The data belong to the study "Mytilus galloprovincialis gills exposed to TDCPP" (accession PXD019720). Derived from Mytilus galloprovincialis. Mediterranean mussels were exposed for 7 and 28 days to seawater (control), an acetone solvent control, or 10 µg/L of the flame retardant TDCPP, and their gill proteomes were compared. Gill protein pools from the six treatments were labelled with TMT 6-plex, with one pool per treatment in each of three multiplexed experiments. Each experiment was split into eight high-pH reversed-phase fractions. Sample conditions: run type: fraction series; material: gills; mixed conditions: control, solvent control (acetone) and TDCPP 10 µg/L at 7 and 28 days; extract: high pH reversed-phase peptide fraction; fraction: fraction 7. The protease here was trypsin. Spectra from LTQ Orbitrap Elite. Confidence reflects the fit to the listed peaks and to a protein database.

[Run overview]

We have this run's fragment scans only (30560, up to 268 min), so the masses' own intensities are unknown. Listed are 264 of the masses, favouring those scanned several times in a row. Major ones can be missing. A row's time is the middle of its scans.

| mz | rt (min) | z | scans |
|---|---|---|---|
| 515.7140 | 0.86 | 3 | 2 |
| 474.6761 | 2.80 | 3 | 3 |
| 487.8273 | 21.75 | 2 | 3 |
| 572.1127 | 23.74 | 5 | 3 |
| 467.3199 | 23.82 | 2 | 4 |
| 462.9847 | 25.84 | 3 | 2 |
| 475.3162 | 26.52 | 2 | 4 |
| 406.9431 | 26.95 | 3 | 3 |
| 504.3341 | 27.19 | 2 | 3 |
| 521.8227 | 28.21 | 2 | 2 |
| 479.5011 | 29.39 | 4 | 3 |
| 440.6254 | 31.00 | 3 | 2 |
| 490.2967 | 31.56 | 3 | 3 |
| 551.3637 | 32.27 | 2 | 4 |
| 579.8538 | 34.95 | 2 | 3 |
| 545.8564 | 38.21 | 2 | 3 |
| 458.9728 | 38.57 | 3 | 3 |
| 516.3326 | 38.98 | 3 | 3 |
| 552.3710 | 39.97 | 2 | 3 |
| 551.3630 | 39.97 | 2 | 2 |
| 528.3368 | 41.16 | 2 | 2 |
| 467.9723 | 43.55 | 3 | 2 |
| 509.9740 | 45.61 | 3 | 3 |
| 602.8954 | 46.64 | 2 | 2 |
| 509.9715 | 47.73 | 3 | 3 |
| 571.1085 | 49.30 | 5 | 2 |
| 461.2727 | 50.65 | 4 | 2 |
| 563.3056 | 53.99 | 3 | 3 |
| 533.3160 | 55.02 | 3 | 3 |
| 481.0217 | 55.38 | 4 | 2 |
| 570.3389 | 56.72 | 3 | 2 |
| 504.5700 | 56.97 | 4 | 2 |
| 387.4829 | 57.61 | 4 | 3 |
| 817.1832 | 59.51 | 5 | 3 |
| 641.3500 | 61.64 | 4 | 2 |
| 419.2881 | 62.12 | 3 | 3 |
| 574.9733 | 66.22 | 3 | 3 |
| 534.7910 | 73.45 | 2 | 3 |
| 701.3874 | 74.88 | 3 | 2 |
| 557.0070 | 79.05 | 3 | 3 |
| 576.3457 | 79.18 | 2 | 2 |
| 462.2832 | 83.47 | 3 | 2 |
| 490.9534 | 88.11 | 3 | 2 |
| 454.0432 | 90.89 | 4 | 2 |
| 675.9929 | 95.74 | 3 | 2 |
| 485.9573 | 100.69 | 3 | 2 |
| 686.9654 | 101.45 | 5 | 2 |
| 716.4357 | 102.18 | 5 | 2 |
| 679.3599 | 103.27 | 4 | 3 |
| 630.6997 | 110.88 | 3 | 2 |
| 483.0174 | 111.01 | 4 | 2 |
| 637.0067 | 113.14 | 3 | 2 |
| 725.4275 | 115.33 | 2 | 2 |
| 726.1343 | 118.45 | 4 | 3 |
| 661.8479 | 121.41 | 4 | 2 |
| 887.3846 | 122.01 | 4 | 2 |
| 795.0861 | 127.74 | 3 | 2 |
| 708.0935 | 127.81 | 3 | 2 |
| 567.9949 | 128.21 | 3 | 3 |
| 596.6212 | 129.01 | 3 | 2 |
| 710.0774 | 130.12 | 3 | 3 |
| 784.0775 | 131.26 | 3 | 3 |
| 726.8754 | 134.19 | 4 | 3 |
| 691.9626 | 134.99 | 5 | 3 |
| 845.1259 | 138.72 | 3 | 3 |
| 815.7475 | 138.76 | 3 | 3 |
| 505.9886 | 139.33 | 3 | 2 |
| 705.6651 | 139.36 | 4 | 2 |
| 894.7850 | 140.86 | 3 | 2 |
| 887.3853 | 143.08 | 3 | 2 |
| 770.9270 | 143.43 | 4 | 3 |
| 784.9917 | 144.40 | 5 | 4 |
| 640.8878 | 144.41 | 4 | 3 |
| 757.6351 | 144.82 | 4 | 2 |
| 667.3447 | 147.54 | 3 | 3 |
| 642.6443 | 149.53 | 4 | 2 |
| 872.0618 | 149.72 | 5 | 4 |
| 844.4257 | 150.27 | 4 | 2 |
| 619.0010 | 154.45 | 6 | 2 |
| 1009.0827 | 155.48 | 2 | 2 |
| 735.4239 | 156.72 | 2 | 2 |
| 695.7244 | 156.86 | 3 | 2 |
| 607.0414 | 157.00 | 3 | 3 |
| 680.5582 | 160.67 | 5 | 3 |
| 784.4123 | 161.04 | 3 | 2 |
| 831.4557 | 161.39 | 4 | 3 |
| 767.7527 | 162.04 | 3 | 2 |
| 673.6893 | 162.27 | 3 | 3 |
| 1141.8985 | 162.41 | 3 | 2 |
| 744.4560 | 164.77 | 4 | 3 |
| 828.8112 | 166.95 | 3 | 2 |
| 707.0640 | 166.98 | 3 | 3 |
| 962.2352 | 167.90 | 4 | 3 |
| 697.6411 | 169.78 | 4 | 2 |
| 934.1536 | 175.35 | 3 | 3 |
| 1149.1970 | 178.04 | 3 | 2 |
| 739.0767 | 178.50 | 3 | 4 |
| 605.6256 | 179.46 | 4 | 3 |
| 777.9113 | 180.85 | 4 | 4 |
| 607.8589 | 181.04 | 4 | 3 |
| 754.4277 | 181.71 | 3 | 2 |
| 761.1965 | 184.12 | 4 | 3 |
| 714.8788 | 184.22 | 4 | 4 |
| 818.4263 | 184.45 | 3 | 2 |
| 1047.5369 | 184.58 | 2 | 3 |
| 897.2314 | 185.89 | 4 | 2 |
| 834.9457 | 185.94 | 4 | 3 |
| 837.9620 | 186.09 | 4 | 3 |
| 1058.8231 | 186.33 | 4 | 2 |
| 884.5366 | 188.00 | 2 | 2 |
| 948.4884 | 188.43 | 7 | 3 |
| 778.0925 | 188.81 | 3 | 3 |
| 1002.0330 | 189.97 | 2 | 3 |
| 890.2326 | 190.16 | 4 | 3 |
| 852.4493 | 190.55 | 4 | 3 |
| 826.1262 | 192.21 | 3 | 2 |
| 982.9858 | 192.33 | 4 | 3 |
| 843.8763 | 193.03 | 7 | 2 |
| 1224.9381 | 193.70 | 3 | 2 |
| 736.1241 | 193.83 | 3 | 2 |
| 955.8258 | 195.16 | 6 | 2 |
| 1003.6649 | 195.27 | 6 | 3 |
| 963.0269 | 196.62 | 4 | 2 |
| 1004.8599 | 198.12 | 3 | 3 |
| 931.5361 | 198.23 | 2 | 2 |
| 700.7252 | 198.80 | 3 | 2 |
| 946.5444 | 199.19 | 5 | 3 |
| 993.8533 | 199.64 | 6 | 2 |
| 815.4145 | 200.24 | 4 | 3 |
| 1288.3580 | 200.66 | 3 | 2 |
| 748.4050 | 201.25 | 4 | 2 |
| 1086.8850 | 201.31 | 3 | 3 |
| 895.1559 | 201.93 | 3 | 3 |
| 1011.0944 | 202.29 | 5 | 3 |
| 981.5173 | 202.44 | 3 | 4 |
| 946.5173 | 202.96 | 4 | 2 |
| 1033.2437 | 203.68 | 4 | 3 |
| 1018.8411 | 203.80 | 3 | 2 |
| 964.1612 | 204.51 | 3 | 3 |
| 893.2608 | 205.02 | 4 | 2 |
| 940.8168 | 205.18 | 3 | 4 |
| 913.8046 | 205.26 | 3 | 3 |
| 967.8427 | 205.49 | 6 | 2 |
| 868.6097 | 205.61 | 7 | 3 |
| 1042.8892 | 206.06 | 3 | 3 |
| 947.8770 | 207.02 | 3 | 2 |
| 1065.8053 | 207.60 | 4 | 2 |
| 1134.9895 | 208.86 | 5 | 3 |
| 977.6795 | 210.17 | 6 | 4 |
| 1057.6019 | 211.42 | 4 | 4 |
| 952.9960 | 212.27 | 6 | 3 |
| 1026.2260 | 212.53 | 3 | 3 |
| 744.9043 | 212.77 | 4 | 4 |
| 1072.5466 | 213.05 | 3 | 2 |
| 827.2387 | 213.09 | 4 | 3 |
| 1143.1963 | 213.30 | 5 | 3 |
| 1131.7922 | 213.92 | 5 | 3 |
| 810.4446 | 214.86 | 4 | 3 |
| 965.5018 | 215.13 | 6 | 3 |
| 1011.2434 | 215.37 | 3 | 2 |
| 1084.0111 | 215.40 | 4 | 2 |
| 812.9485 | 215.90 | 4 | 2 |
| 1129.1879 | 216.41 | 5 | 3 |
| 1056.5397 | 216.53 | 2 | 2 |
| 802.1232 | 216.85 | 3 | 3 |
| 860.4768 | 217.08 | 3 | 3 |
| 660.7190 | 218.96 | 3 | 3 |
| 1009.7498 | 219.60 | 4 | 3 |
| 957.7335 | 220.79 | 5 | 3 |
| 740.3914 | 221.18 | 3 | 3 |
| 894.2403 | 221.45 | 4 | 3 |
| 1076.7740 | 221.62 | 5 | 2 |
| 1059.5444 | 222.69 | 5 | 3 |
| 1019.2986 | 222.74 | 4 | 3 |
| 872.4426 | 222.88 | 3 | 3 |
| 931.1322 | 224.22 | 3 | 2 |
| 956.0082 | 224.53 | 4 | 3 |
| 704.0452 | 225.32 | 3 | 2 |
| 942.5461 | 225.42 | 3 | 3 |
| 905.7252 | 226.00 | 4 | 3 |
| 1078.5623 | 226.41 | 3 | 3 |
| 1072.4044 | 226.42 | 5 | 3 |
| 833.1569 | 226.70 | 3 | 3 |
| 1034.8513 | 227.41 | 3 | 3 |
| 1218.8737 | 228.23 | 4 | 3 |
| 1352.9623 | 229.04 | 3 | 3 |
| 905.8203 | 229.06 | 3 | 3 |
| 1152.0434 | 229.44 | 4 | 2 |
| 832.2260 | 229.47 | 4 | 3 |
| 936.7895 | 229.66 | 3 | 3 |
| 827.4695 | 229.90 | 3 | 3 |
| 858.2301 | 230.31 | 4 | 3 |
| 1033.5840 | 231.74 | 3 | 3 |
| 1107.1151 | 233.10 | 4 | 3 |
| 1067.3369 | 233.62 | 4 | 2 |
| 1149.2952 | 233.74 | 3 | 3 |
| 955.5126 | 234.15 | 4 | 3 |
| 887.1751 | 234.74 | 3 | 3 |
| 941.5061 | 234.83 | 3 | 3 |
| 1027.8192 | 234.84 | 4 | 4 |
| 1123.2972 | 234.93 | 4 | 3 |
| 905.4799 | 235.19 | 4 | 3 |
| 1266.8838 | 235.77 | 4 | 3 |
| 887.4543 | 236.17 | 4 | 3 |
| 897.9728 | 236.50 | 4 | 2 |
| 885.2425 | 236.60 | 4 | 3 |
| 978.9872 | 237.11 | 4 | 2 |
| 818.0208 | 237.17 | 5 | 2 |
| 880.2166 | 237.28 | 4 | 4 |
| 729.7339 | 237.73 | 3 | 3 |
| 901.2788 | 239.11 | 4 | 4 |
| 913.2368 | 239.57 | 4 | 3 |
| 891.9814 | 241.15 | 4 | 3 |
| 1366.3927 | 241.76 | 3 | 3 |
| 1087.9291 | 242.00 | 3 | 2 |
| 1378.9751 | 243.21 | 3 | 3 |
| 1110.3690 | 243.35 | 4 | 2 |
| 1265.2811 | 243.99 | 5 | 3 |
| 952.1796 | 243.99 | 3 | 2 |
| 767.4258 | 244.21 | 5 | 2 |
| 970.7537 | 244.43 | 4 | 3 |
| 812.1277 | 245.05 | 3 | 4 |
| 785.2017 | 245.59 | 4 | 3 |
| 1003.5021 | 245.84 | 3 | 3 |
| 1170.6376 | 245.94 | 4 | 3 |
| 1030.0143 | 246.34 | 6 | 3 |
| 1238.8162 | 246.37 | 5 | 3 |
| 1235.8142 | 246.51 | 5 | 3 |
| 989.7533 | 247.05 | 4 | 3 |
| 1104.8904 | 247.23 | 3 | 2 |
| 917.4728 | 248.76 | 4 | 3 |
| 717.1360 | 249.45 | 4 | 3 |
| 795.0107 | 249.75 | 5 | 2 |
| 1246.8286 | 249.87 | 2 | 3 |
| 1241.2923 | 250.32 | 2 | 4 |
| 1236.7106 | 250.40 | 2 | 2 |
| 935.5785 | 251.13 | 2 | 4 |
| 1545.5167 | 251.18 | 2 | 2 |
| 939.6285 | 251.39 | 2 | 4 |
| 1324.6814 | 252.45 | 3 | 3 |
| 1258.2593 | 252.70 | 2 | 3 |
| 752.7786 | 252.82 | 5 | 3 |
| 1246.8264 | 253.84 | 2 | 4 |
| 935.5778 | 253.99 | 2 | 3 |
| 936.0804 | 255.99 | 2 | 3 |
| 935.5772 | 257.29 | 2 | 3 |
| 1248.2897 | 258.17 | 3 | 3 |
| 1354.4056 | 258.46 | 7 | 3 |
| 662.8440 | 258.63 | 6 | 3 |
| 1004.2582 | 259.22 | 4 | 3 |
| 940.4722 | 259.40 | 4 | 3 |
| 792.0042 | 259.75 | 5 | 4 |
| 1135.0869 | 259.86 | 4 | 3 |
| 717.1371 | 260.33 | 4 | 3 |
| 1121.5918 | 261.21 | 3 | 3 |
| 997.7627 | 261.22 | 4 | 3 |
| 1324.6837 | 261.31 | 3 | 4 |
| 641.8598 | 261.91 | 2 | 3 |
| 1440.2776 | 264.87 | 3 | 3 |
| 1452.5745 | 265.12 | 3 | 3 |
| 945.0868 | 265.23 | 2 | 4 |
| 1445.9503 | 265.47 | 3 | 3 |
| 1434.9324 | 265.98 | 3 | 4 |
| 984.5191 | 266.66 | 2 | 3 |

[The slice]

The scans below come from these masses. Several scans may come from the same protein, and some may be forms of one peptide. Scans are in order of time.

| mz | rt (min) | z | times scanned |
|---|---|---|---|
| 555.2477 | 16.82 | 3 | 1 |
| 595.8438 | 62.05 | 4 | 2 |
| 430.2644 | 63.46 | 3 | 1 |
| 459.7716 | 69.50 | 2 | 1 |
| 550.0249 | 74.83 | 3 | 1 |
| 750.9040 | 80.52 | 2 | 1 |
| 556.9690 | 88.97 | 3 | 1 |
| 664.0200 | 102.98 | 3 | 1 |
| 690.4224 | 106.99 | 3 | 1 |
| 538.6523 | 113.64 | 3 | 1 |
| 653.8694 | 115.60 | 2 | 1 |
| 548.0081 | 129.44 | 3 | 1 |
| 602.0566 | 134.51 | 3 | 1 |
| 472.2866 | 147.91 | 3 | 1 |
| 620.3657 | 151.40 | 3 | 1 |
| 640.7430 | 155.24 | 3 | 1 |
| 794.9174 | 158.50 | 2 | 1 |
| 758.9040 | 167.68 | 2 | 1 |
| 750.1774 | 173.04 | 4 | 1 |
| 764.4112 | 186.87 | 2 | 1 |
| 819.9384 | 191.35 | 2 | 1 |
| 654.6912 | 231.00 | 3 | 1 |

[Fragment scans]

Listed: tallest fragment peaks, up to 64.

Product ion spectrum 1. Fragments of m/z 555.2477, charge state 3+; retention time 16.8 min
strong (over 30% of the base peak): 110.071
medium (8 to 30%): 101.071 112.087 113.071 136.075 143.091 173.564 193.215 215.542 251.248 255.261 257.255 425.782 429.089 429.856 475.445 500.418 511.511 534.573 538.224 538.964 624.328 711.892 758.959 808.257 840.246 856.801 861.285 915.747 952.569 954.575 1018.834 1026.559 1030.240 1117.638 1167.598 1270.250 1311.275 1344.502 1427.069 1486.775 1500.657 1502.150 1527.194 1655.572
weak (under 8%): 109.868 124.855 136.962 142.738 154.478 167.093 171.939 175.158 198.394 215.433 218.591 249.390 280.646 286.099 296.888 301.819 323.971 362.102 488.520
Identified fragments: 101.071 = imm(Q) | 136.075 = imm(Y)
Possible identities:
  [TMT6plex]-AC[Carbamidomethyl]QC[Carbamidomethyl]YEGAFETV (60%)

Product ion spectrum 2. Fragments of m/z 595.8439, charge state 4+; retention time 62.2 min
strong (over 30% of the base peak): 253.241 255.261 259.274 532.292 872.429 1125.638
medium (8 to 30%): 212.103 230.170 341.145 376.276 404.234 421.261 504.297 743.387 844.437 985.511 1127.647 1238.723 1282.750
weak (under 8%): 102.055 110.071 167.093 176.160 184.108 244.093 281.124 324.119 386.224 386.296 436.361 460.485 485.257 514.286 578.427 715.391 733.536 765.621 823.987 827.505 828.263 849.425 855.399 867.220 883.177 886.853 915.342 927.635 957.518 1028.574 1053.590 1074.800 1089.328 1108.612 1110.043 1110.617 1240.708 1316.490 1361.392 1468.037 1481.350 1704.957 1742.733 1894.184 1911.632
Identified fragments: 376.276 = y1 | 733.536 = y2 | 404.234 = b2 | 532.292 = b3 | 743.387 = b5 | 872.429 = b6 | 985.511 = b7 | 386.224 = b2-H2O | 514.286 = b3-H2O | 855.399 = b6-NH3 | 504.297 = a3 | 715.391 = a5 | 844.437 = a6 | 957.518 = a7 | 341.145 = int PNE | 102.055 = imm(E) | 110.071 = imm(H) | 230.170 = whole tag
Possible identities:
  [TMT6plex]-SSQPNEILPSNNHK[TMT6plex]K[TMT6plex] (99%)

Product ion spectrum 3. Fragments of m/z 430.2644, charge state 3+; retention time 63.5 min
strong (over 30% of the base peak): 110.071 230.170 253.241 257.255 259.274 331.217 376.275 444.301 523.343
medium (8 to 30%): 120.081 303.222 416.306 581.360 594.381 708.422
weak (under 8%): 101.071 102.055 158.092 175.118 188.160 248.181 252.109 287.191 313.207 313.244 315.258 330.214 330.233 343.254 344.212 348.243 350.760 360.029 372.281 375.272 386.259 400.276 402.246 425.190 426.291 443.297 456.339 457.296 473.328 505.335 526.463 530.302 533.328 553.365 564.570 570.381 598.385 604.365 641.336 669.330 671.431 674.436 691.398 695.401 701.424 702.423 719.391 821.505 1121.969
Identified fragments: 376.275 = y1 | 523.343 = y2 | 594.381 = y3 | 708.422 = y4 | 331.217 = b1 | 444.301 = b2 | 581.360 = b3 | 695.401 = b4 | 505.335 = y2-H2O | 691.398 = y4-NH3 | 426.291 = b2-H2O | 303.222 = a1 | 416.306 = a2 | 553.365 = a3 | 252.109 = int HN | 110.071 = imm(H) | 120.081 = imm(F) | 230.170 = whole tag
Possible identities:
  [TMT6plex]-TIHNAFK[TMT6plex] (99%)

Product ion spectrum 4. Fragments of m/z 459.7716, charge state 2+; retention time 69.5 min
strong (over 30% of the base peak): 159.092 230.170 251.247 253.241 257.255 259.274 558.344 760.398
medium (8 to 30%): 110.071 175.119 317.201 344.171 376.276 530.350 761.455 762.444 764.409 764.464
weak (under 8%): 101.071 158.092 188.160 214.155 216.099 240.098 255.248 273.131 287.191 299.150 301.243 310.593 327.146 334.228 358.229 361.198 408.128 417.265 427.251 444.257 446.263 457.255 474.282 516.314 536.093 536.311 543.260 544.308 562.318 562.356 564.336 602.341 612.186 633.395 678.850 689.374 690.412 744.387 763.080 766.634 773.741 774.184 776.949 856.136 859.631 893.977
Identified fragments: none
Possible identities: no reliable match

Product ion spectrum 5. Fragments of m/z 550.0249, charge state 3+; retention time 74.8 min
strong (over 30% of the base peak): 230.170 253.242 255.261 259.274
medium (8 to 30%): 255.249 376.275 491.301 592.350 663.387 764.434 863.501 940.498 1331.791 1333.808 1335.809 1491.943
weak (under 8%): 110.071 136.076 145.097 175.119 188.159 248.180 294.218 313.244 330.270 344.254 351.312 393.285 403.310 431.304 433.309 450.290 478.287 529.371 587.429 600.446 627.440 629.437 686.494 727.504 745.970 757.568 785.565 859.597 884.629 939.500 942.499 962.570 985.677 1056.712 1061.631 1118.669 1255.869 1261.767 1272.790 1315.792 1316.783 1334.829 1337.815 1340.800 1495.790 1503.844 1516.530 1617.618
Identified fragments: 376.275 = y1 | 491.301 = y2 | 592.350 = y3 | 663.387 = y4 | 764.434 = y5 | 863.501 = y6 | 962.570 = y7 | 1061.631 = y8 | 587.429 = b1 | 294.218 = b1++ | 686.494 = b2 | 785.565 = b3 | 393.285 = b3++ | 884.629 = b4 | 985.677 = b5 | 1056.712 = b6 | 1272.790 = b8 | 757.568 = a3 | 230.170 = whole tag
Possible identities:
  [TMT6plex]-K[TMT6plex]VVVTATDK[TMT6plex] (99%)

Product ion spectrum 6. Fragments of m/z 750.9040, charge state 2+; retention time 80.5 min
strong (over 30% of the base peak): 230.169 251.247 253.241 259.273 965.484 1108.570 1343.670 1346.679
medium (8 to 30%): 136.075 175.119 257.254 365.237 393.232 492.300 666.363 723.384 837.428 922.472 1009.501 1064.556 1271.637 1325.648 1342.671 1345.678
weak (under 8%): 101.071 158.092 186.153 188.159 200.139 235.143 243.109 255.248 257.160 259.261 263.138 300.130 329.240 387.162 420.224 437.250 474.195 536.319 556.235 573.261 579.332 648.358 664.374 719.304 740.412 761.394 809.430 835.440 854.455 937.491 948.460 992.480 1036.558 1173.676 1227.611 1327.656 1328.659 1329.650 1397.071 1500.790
Identified fragments: 175.119 = y1 | 437.250 = y3 | 536.319 = y4 | 664.374 = y5 | 835.440 = y7 | 922.472 = y8 | 1009.501 = y9 | 1108.570 = y10 | 393.232 = b1 | 492.300 = b2 | 579.332 = b3 | 666.363 = b4 | 723.384 = b5 | 837.428 = b6 | 965.484 = b7 | 1064.556 = b8 | 1227.611 = b9 | 158.092 = y1-NH3 | 257.160 = y2-NH3 | 420.224 = y3-NH3 | 761.394 = y6-NH3 | 992.480 = y9-NH3 | 648.358 = b4-H2O | 948.460 = b7-NH3 | 365.237 = a1 | 809.430 = a6 | 937.491 = a7 | 1036.558 = a8 | 1500.790 = precursor | 300.130 = int GNQ | 387.162 = int SGNQ | 101.071 = imm(Q) | 136.075 = imm(Y) | 230.169 = whole tag
Possible identities:
  [TMT6plex]-YVSSGNQVYVR (99%)

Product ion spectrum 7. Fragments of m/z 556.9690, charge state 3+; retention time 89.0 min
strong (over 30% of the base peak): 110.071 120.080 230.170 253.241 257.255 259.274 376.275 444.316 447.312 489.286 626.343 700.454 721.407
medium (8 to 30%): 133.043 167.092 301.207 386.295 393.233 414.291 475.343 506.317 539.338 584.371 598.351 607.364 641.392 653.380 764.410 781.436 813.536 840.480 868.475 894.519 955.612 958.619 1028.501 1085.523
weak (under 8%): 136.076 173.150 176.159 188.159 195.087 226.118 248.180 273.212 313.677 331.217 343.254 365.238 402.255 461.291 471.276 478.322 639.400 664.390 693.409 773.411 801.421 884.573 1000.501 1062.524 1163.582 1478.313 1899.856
Identified fragments: 376.275 = y1 | 447.312 = y2 | 584.371 = y3 | 641.392 = y4 | 801.421 = y5 | 1062.524 = y8 | 1163.582 = y9 | 393.233 = b1 | 506.317 = b2 | 607.364 = b3 | 664.390 = b4 | 721.407 = b5 | 868.475 = b6 | 1028.501 = b7 | 1085.523 = b8 | 365.238 = a1 | 478.322 = a2 | 693.409 = a5 | 840.480 = a6 | 110.071 = imm(H) | 120.080 = imm(F) | 133.043 = imm(C(cam)) | 136.076 = imm(Y) | 230.170 = whole tag
Possible identities:
  [TMT6plex]-YLTGGFC[Carbamidomethyl]GHAK[TMT6plex] (99%)

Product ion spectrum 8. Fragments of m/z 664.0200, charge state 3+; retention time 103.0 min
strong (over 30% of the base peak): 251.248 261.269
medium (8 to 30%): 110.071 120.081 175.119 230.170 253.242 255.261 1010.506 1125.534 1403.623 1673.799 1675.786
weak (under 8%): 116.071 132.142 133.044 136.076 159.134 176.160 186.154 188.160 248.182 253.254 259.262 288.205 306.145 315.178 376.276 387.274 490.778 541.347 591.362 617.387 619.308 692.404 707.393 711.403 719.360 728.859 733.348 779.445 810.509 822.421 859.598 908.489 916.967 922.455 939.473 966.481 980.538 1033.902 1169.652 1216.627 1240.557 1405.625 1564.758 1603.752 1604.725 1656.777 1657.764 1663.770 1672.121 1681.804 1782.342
Identified fragments: 175.119 = y1 | 288.205 = y2 | 387.274 = y3 | 591.362 = y5 | 692.404 = y6 | 779.445 = y7 | 939.473 = y8 | 1010.506 = y9 | 1125.534 = y10 | 1240.557 = y11 | 1403.623 = y12 | 980.538 = b4 | 490.778 = b4++ | 728.859 = b9++ | 1603.752 = b10 | 908.489 = b12++ | 922.455 = y8-NH3 | 306.145 = int TGF | 120.081 = imm(F) | 133.044 = imm(C(cam)) | 136.076 = imm(Y) | 230.170 = whole tag
Possible identities:
  [TMT6plex]-K[TMT6plex]YDDAC[Carbamidomethyl]STGFVIR (99%)

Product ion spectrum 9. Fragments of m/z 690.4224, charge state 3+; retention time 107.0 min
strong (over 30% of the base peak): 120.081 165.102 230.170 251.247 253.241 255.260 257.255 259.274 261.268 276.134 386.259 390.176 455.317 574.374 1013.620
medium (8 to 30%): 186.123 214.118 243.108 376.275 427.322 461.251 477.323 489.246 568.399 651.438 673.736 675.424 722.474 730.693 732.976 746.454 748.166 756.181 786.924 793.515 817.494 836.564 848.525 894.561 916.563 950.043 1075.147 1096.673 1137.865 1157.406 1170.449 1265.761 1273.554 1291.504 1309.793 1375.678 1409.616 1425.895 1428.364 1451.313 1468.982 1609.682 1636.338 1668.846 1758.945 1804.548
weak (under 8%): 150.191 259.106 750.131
Identified fragments: 376.275 = y1 | 477.323 = y2 | 574.374 = y3 | 675.424 = y4 | 746.454 = y5 | 817.494 = y6 | 916.563 = y7 | 1013.620 = y8 | 276.134 = b2 | 390.176 = b3 | 489.246 = b4 | 259.106 = b2-NH3 | 461.251 = a4 | 568.399 = int LPK[TMT6plex] | 651.438 = int PK[TMT6plex]PV | 722.474 = int PK[TMT6plex]PVA | 793.515 = int PK[TMT6plex]PVAA | 120.081 = imm(F) | 230.170 = whole tag
Possible identities:
  FQNVLPK[TMT6plex]PVAATPTK[TMT6plex] (99%)

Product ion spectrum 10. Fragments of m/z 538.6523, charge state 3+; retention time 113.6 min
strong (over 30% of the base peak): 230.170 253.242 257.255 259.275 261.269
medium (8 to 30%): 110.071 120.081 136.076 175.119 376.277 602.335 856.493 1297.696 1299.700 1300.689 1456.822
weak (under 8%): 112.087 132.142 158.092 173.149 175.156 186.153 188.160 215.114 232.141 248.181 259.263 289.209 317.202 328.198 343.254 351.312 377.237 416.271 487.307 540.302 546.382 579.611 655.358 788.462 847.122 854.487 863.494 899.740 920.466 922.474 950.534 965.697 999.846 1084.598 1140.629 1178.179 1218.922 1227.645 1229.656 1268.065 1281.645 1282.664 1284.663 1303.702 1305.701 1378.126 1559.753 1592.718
Identified fragments: 175.119 = y1 | 232.141 = y2 | 655.358 = y5 | 317.202 = b1 | 416.271 = b2 | 487.307 = b3 | 602.335 = b4 | 158.092 = y1-NH3 | 215.114 = y2-NH3 | 328.198 = y3-NH3 | 289.209 = a1 | 112.087 = imm(R-NH3) | 120.081 = imm(F) | 136.076 = imm(Y) | 230.170 = whole tag
Possible identities:
  [TMT6plex]-SVADK[TMT6plex]FYLGR (90%)

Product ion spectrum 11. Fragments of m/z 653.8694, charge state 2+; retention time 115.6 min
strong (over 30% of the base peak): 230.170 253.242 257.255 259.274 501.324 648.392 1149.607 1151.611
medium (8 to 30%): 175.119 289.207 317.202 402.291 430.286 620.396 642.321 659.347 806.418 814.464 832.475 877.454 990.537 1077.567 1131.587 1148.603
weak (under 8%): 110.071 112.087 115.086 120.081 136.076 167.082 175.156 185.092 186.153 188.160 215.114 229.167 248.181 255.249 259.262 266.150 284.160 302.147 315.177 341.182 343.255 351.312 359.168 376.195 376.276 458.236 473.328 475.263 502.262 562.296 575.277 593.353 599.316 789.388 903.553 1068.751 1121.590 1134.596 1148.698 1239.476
Identified fragments: 175.119 = y1 | 376.195 = y4 | 475.263 = y5 | 562.296 = y6 | 659.347 = y7 | 806.418 = y8 | 877.454 = y9 | 990.537 = y10 | 317.202 = b1 | 430.286 = b2 | 501.324 = b3 | 648.392 = b4 | 832.475 = b6 | 215.114 = y2-NH3 | 302.147 = y3-NH3 | 359.168 = y4-NH3 | 458.236 = y5-NH3 | 642.321 = y7-NH3 | 789.388 = y8-NH3 | 814.464 = b6-H2O | 289.207 = a1 | 402.291 = a2 | 473.328 = a3 | 620.396 = a4 | 266.150 = int PSV-H2O | 284.160 = int PSV | 341.182 = int PSVG | 112.087 = imm(R-NH3) | 120.081 = imm(F) | 230.170 = whole tag
Possible identities:
  [TMT6plex]-SIAFPSVGSGR (99%)

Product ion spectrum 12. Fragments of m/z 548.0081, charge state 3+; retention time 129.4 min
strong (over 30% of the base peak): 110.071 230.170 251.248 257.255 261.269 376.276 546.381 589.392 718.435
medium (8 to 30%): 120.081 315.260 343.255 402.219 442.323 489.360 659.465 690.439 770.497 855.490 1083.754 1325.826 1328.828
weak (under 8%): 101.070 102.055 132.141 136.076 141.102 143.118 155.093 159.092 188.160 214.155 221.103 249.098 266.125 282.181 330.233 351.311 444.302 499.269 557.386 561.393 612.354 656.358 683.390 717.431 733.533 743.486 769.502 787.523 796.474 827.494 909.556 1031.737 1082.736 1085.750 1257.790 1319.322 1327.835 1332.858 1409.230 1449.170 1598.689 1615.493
Identified fragments: 376.276 = y1 | 489.360 = y2 | 546.381 = y3 | 659.465 = y4 | 330.233 = y4++ | 787.523 = y5 | 343.255 = b1 | 442.323 = b2 | 589.392 = b3 | 718.435 = b4 | 855.490 = b5 | 770.497 = y5-NH3 | 315.260 = a1 | 561.393 = a3 | 690.439 = a4 | 827.494 = a5 | 266.125 = int HQ | 101.070 = imm(Q) | 102.055 = imm(E) | 110.071 = imm(H) | 120.081 = imm(F) | 230.170 = whole tag
Possible identities:
  [TMT6plex]-IVFEHQLGLK[TMT6plex] (99%)

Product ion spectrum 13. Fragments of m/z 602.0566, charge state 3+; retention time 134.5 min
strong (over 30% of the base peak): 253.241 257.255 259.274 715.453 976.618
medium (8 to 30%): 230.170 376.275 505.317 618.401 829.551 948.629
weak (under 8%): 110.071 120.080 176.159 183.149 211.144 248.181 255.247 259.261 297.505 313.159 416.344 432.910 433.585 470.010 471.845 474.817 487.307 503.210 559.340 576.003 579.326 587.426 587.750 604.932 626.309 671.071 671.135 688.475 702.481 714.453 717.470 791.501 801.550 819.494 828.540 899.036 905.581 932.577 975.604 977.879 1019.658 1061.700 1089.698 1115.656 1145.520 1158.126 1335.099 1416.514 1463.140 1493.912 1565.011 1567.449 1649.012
Identified fragments: 376.275 = y1 | 505.317 = y2 | 618.401 = y3 | 715.453 = y4 | 828.540 = y5 | 975.604 = y6 | 587.426 = b1 | 829.551 = b3 | 976.618 = b4 | 1089.698 = b5 | 487.307 = y2-H2O | 688.475 = a2 | 801.550 = a3 | 948.629 = a4 | 183.149 = int IP-CO | 211.144 = int IP | 120.080 = imm(F) | 230.170 = whole tag
Possible identities:
  [TMT6plex]-K[TMT6plex]EIFIPIEK[TMT6plex] (99%)

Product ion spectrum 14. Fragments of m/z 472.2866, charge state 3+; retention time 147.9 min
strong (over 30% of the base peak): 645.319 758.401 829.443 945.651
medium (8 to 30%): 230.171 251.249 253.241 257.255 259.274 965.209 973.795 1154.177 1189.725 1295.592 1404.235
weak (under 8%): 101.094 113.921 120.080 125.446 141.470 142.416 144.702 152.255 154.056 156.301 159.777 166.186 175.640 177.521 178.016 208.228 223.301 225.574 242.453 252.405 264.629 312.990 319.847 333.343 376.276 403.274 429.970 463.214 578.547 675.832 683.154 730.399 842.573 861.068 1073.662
Identified fragments: 376.276 = y1 | 645.319 = b3 | 758.401 = b4 | 829.443 = b5 | 230.171 = whole tag
Possible identities:
  [TMT6plex]-WNDLALPK[TMT6plex] (85%)

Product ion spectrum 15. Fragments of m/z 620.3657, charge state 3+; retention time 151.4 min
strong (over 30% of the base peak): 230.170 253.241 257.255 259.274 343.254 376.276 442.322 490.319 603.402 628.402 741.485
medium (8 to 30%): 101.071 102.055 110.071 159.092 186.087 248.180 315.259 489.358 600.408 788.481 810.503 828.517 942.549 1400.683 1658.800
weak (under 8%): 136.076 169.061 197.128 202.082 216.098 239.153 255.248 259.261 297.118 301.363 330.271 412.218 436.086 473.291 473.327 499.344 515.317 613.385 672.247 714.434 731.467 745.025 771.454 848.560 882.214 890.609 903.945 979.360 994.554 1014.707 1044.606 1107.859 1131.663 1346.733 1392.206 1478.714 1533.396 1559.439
Identified fragments: 376.276 = y1 | 490.319 = y2 | 603.402 = y3 | 731.467 = y4 | 788.481 = y5 | 343.254 = b1 | 442.322 = b2 | 628.402 = b3 | 741.485 = b4 | 828.517 = b5 | 473.291 = y2-NH3 | 714.434 = y4-NH3 | 771.454 = y5-NH3 | 810.503 = b5-H2O | 315.259 = a1 | 600.408 = a3 | 186.087 = int GQ | 202.082 = int SN | 101.071 = imm(Q) | 102.055 = imm(E) | 159.092 = imm(W) | 230.170 = whole tag
Possible identities:
  [TMT6plex]-IVWISNEGQLNK[TMT6plex] (99%)

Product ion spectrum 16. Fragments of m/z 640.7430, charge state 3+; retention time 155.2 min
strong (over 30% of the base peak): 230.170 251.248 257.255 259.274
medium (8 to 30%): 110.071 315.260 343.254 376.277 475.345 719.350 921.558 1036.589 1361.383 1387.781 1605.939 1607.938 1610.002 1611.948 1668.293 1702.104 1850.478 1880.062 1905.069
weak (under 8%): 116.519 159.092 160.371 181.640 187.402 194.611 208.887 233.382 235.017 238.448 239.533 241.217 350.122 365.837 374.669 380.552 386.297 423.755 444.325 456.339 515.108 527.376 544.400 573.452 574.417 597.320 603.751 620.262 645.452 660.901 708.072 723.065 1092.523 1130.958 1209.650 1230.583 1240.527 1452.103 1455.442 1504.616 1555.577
Identified fragments: 376.277 = y1 | 475.345 = y2 | 574.417 = y3 | 645.452 = y4 | 921.558 = y6 | 1036.589 = y7 | 343.254 = b1 | 527.376 = b3 | 315.260 = a1 | 386.297 = a2 | 230.170 = whole tag
Possible identities:
  [TMT6plex]-LALK[TMT6plex]DFEAVVK[TMT6plex] (90%)

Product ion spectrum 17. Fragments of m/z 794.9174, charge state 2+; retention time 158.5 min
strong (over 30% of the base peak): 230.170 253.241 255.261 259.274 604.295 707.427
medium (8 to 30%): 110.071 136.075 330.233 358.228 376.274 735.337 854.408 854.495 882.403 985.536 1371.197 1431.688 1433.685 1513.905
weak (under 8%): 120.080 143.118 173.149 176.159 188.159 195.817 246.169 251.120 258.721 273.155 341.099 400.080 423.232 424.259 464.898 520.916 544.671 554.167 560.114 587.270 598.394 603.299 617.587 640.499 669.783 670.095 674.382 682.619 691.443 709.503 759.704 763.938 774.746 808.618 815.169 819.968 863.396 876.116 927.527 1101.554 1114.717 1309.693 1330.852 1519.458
Identified fragments: 376.274 = y1 | 707.427 = y4 | 854.495 = y5 | 985.536 = y6 | 358.228 = b1 | 604.295 = b3 | 735.337 = b4 | 882.403 = b5 | 587.270 = b3-NH3 | 330.233 = a1 | 854.408 = a5 | 120.080 = imm(F) | 230.170 = whole tag
Possible identities:
  [TMT6plex]-QMDMFPSFK[TMT6plex] (99%)

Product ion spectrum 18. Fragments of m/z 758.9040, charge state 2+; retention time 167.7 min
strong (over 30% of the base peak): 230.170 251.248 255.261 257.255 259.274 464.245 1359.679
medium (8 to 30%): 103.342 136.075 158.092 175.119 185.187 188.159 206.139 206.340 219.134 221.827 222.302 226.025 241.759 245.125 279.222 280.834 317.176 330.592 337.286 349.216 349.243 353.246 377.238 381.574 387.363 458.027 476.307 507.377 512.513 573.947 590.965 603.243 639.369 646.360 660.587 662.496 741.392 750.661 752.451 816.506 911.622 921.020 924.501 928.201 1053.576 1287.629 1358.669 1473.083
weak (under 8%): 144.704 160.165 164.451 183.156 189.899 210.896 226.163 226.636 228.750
Identified fragments: 175.119 = y1 | 464.245 = y4 | 377.238 = b1 | 476.307 = b2 | 639.369 = b3 | 752.451 = b4 | 158.092 = y1-NH3 | 245.125 = y2-NH3 | 349.243 = a1 | 136.075 = imm(Y) | 230.170 = whole tag
Possible identities:
  [TMT6plex]-FVYIWDTTSR (99%)

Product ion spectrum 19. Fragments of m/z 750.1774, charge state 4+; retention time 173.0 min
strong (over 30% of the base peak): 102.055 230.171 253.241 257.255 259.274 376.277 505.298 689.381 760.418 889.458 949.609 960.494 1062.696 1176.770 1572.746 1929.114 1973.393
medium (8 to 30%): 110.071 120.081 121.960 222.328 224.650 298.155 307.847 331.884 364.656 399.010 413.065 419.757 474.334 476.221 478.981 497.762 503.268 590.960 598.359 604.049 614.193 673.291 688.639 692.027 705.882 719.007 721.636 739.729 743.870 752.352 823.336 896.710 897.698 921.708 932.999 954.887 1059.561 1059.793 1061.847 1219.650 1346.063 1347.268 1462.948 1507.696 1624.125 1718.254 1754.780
Identified fragments: 376.277 = y1 | 949.609 = y4 | 1062.696 = y5 | 505.298 = b3 | 689.381 = b5 | 760.418 = b6 | 889.458 = b7 | 960.494 = b8 | 1059.561 = b9 | 1347.268 = y23-H2O++ | 102.055 = imm(E) | 120.081 = imm(F) | 230.171 = whole tag
Possible identities:
  [TMT6plex]-GFAPSAEAVAATSAGGFTILSEK[TMT6plex]K[TMT6plex] (90%)

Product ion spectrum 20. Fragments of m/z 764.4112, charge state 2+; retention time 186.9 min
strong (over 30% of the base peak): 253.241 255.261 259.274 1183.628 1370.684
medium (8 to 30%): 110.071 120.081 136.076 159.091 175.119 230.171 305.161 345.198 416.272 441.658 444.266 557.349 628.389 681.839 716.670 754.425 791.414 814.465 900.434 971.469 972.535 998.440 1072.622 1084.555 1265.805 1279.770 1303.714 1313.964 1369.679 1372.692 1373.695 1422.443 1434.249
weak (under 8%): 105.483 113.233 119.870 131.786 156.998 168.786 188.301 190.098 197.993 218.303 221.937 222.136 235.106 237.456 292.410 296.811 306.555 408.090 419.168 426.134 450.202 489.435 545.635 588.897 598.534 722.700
Identified fragments: 175.119 = y1 | 900.434 = y7 | 971.469 = y8 | 1084.555 = y9 | 1183.628 = y10 | 345.198 = b1 | 444.266 = b2 | 557.349 = b3 | 628.389 = b4 | 814.465 = b5 | 972.535 = b7 | 305.161 = y2-NH3 | 416.272 = a2 | 120.081 = imm(F) | 136.076 = imm(Y) | 159.091 = imm(W) | 230.171 = whole tag
Possible identities:
  [TMT6plex]-DVLAWSAAYFR (99%)

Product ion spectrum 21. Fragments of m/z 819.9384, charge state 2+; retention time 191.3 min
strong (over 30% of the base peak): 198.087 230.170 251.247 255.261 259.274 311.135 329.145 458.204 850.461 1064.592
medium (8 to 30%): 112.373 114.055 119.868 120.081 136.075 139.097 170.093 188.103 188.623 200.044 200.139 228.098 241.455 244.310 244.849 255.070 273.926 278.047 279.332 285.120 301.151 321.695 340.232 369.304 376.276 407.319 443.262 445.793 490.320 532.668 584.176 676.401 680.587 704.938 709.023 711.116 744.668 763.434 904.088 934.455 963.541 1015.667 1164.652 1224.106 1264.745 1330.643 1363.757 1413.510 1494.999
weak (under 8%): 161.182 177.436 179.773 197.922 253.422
Identified fragments: 376.276 = y1 | 490.320 = y2 | 676.401 = y3 | 763.434 = y4 | 850.461 = y5 | 963.541 = y6 | 1064.592 = y7 | 114.055 = b1 | 228.098 = b2 | 329.145 = b3 | 311.135 = b3-H2O | 458.204 = b4-H2O | 301.151 = a3 | 120.081 = imm(F) | 230.170 = whole tag
Possible identities:
  [Acetyl]-ANTFVTLSSWNK[TMT6plex] (99%)

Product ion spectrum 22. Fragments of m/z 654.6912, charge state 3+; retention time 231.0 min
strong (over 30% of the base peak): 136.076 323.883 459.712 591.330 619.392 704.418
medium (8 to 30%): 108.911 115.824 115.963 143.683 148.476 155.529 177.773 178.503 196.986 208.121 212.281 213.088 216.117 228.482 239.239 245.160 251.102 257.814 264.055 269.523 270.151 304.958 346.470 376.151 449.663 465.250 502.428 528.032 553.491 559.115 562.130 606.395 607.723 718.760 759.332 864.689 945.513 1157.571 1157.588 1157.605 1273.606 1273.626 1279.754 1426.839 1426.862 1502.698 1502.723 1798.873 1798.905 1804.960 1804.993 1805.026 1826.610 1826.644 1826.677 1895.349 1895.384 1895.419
Identified fragments: 619.392 = y5 | 945.513 = y7 | 1157.605 = y9 | 591.330 = b3 | 704.418 = b4 | 136.076 = imm(Y)
Possible identities:
  [TMT6plex]-VFDLTPDYYILFAR (60%)

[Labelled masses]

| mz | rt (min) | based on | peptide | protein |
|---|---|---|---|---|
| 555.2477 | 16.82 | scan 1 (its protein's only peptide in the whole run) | [TMT6plex]-AC[Carbamidomethyl]QC[Carbamidomethyl]YEGAFETV (uncertain) | Uncharacterized protein (A0A8B6BZV1), if the peptide is right (rests on one peptide) |
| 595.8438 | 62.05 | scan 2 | [TMT6plex]-SSQPNEILPSNNHK[TMT6plex]K[TMT6plex] | SCP domain-containing protein (A0A8B6EJQ6) |
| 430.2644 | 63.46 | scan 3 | [TMT6plex]-TIHNAFK[TMT6plex] | Histone H2A (A0A8B6DKU4) |
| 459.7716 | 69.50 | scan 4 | no label | - |
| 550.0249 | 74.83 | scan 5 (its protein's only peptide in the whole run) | [TMT6plex]-K[TMT6plex]VVVTATDK[TMT6plex] | Uncharacterized protein (A0A8B6C387) (rests on one peptide) |
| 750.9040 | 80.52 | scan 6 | [TMT6plex]-YVSSGNQVYVR | C1q domain-containing protein (A0A8B6FXF1) |
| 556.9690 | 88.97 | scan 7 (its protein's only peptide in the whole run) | [TMT6plex]-YLTGGFC[Carbamidomethyl]GHAK[TMT6plex] | Retinal-binding protein (A0A8B6G2I6) (rests on one peptide) |
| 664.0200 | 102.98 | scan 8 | [TMT6plex]-K[TMT6plex]YDDAC[Carbamidomethyl]STGFVIR | C1q domain-containing protein (A0A8B6FXF1) |
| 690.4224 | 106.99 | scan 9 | FQNVLPK[TMT6plex]PVAATPTK[TMT6plex] | Histone H2A (A0A8B6DKU4) |
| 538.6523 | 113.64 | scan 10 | [TMT6plex]-SVADK[TMT6plex]FYLGR | Neurexin (A0A8B6DK71) |
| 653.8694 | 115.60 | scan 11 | [TMT6plex]-SIAFPSVGSGR | Histone H2A (A0A8B6DKU4) |
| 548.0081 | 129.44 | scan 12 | [TMT6plex]-IVFEHQLGLK[TMT6plex] | Dynein regulatry complex protein 1 (A0A8B6DGU4) |
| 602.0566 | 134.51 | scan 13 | [TMT6plex]-K[TMT6plex]EIFIPIEK[TMT6plex] | SHSP domain-containing protein (A0A8B6BF70) |
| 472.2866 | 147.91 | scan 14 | [TMT6plex]-WNDLALPK[TMT6plex] | Ropporin-1-like protein (A0A8B6FG53) |
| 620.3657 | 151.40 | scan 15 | [TMT6plex]-IVWISNEGQLNK[TMT6plex] | Neurexin (A0A8B6DK71) |
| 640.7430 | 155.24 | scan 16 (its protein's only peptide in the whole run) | [TMT6plex]-LALK[TMT6plex]DFEAVVK[TMT6plex] | protein-serine/threonine phosphatase (A0A8B6CTC4) (rests on one peptide) |
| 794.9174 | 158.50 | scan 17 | [TMT6plex]-QMDMFPSFK[TMT6plex] | SHSP domain-containing protein (A0A8B6BF70) |
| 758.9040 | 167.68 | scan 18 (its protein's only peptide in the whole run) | [TMT6plex]-FVYIWDTTSR | U5 small nuclear ribonucleoprotein 40 kDa protein (A0A8B6GZM8) (rests on one peptide) |
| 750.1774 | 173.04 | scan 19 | [TMT6plex]-GFAPSAEAVAATSAGGFTILSEK[TMT6plex]K[TMT6plex] | Histone H2A (A0A8B6DKU4) |
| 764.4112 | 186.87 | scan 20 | [TMT6plex]-DVLAWSAAYFR | Ropporin-1-like protein (A0A8B6FG53) |
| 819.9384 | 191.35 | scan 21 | [Acetyl]-ANTFVTLSSWNK[TMT6plex] | Galectin (A0A8B6BXH8) |
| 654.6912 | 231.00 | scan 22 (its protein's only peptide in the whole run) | [TMT6plex]-VFDLTPDYYILFAR (uncertain) | DOMON domain-containing protein (A0A8B6D4I5), if the peptide is right (rests on one peptide) |

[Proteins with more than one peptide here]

- Scans 3, 9, 11 and 19: 4 peptides of Histone H2A (MGAL_10B002524, A0A8B6DKU4). These scans cover residues 121-135, 168-191, 291-297 and 306-316 of its 369 residues.
- Scans 6 and 8: 2 peptides of C1q domain-containing protein (MGAL_10B042162, A0A8B6FXF1). These scans cover residues 125-148 of its 174 residues.
- Scans 10 and 15: 2 peptides of Neurexin (MGAL_10B038868, A0A8B6DK71). These scans cover residues 589-598 and 2029-2040 of its 3006 residues.
- Scans 13 and 17: 2 peptides of SHSP domain-containing protein (MGAL_10B047639, A0A8B6BF70). These scans cover residues 28-36 and 170-178 of its 181 residues.
- Scans 14 and 20: 2 peptides of Ropporin-1-like protein (MGAL_10B036629, A0A8B6FG53). These scans cover residues 39-49 and 103-110 of its 223 residues.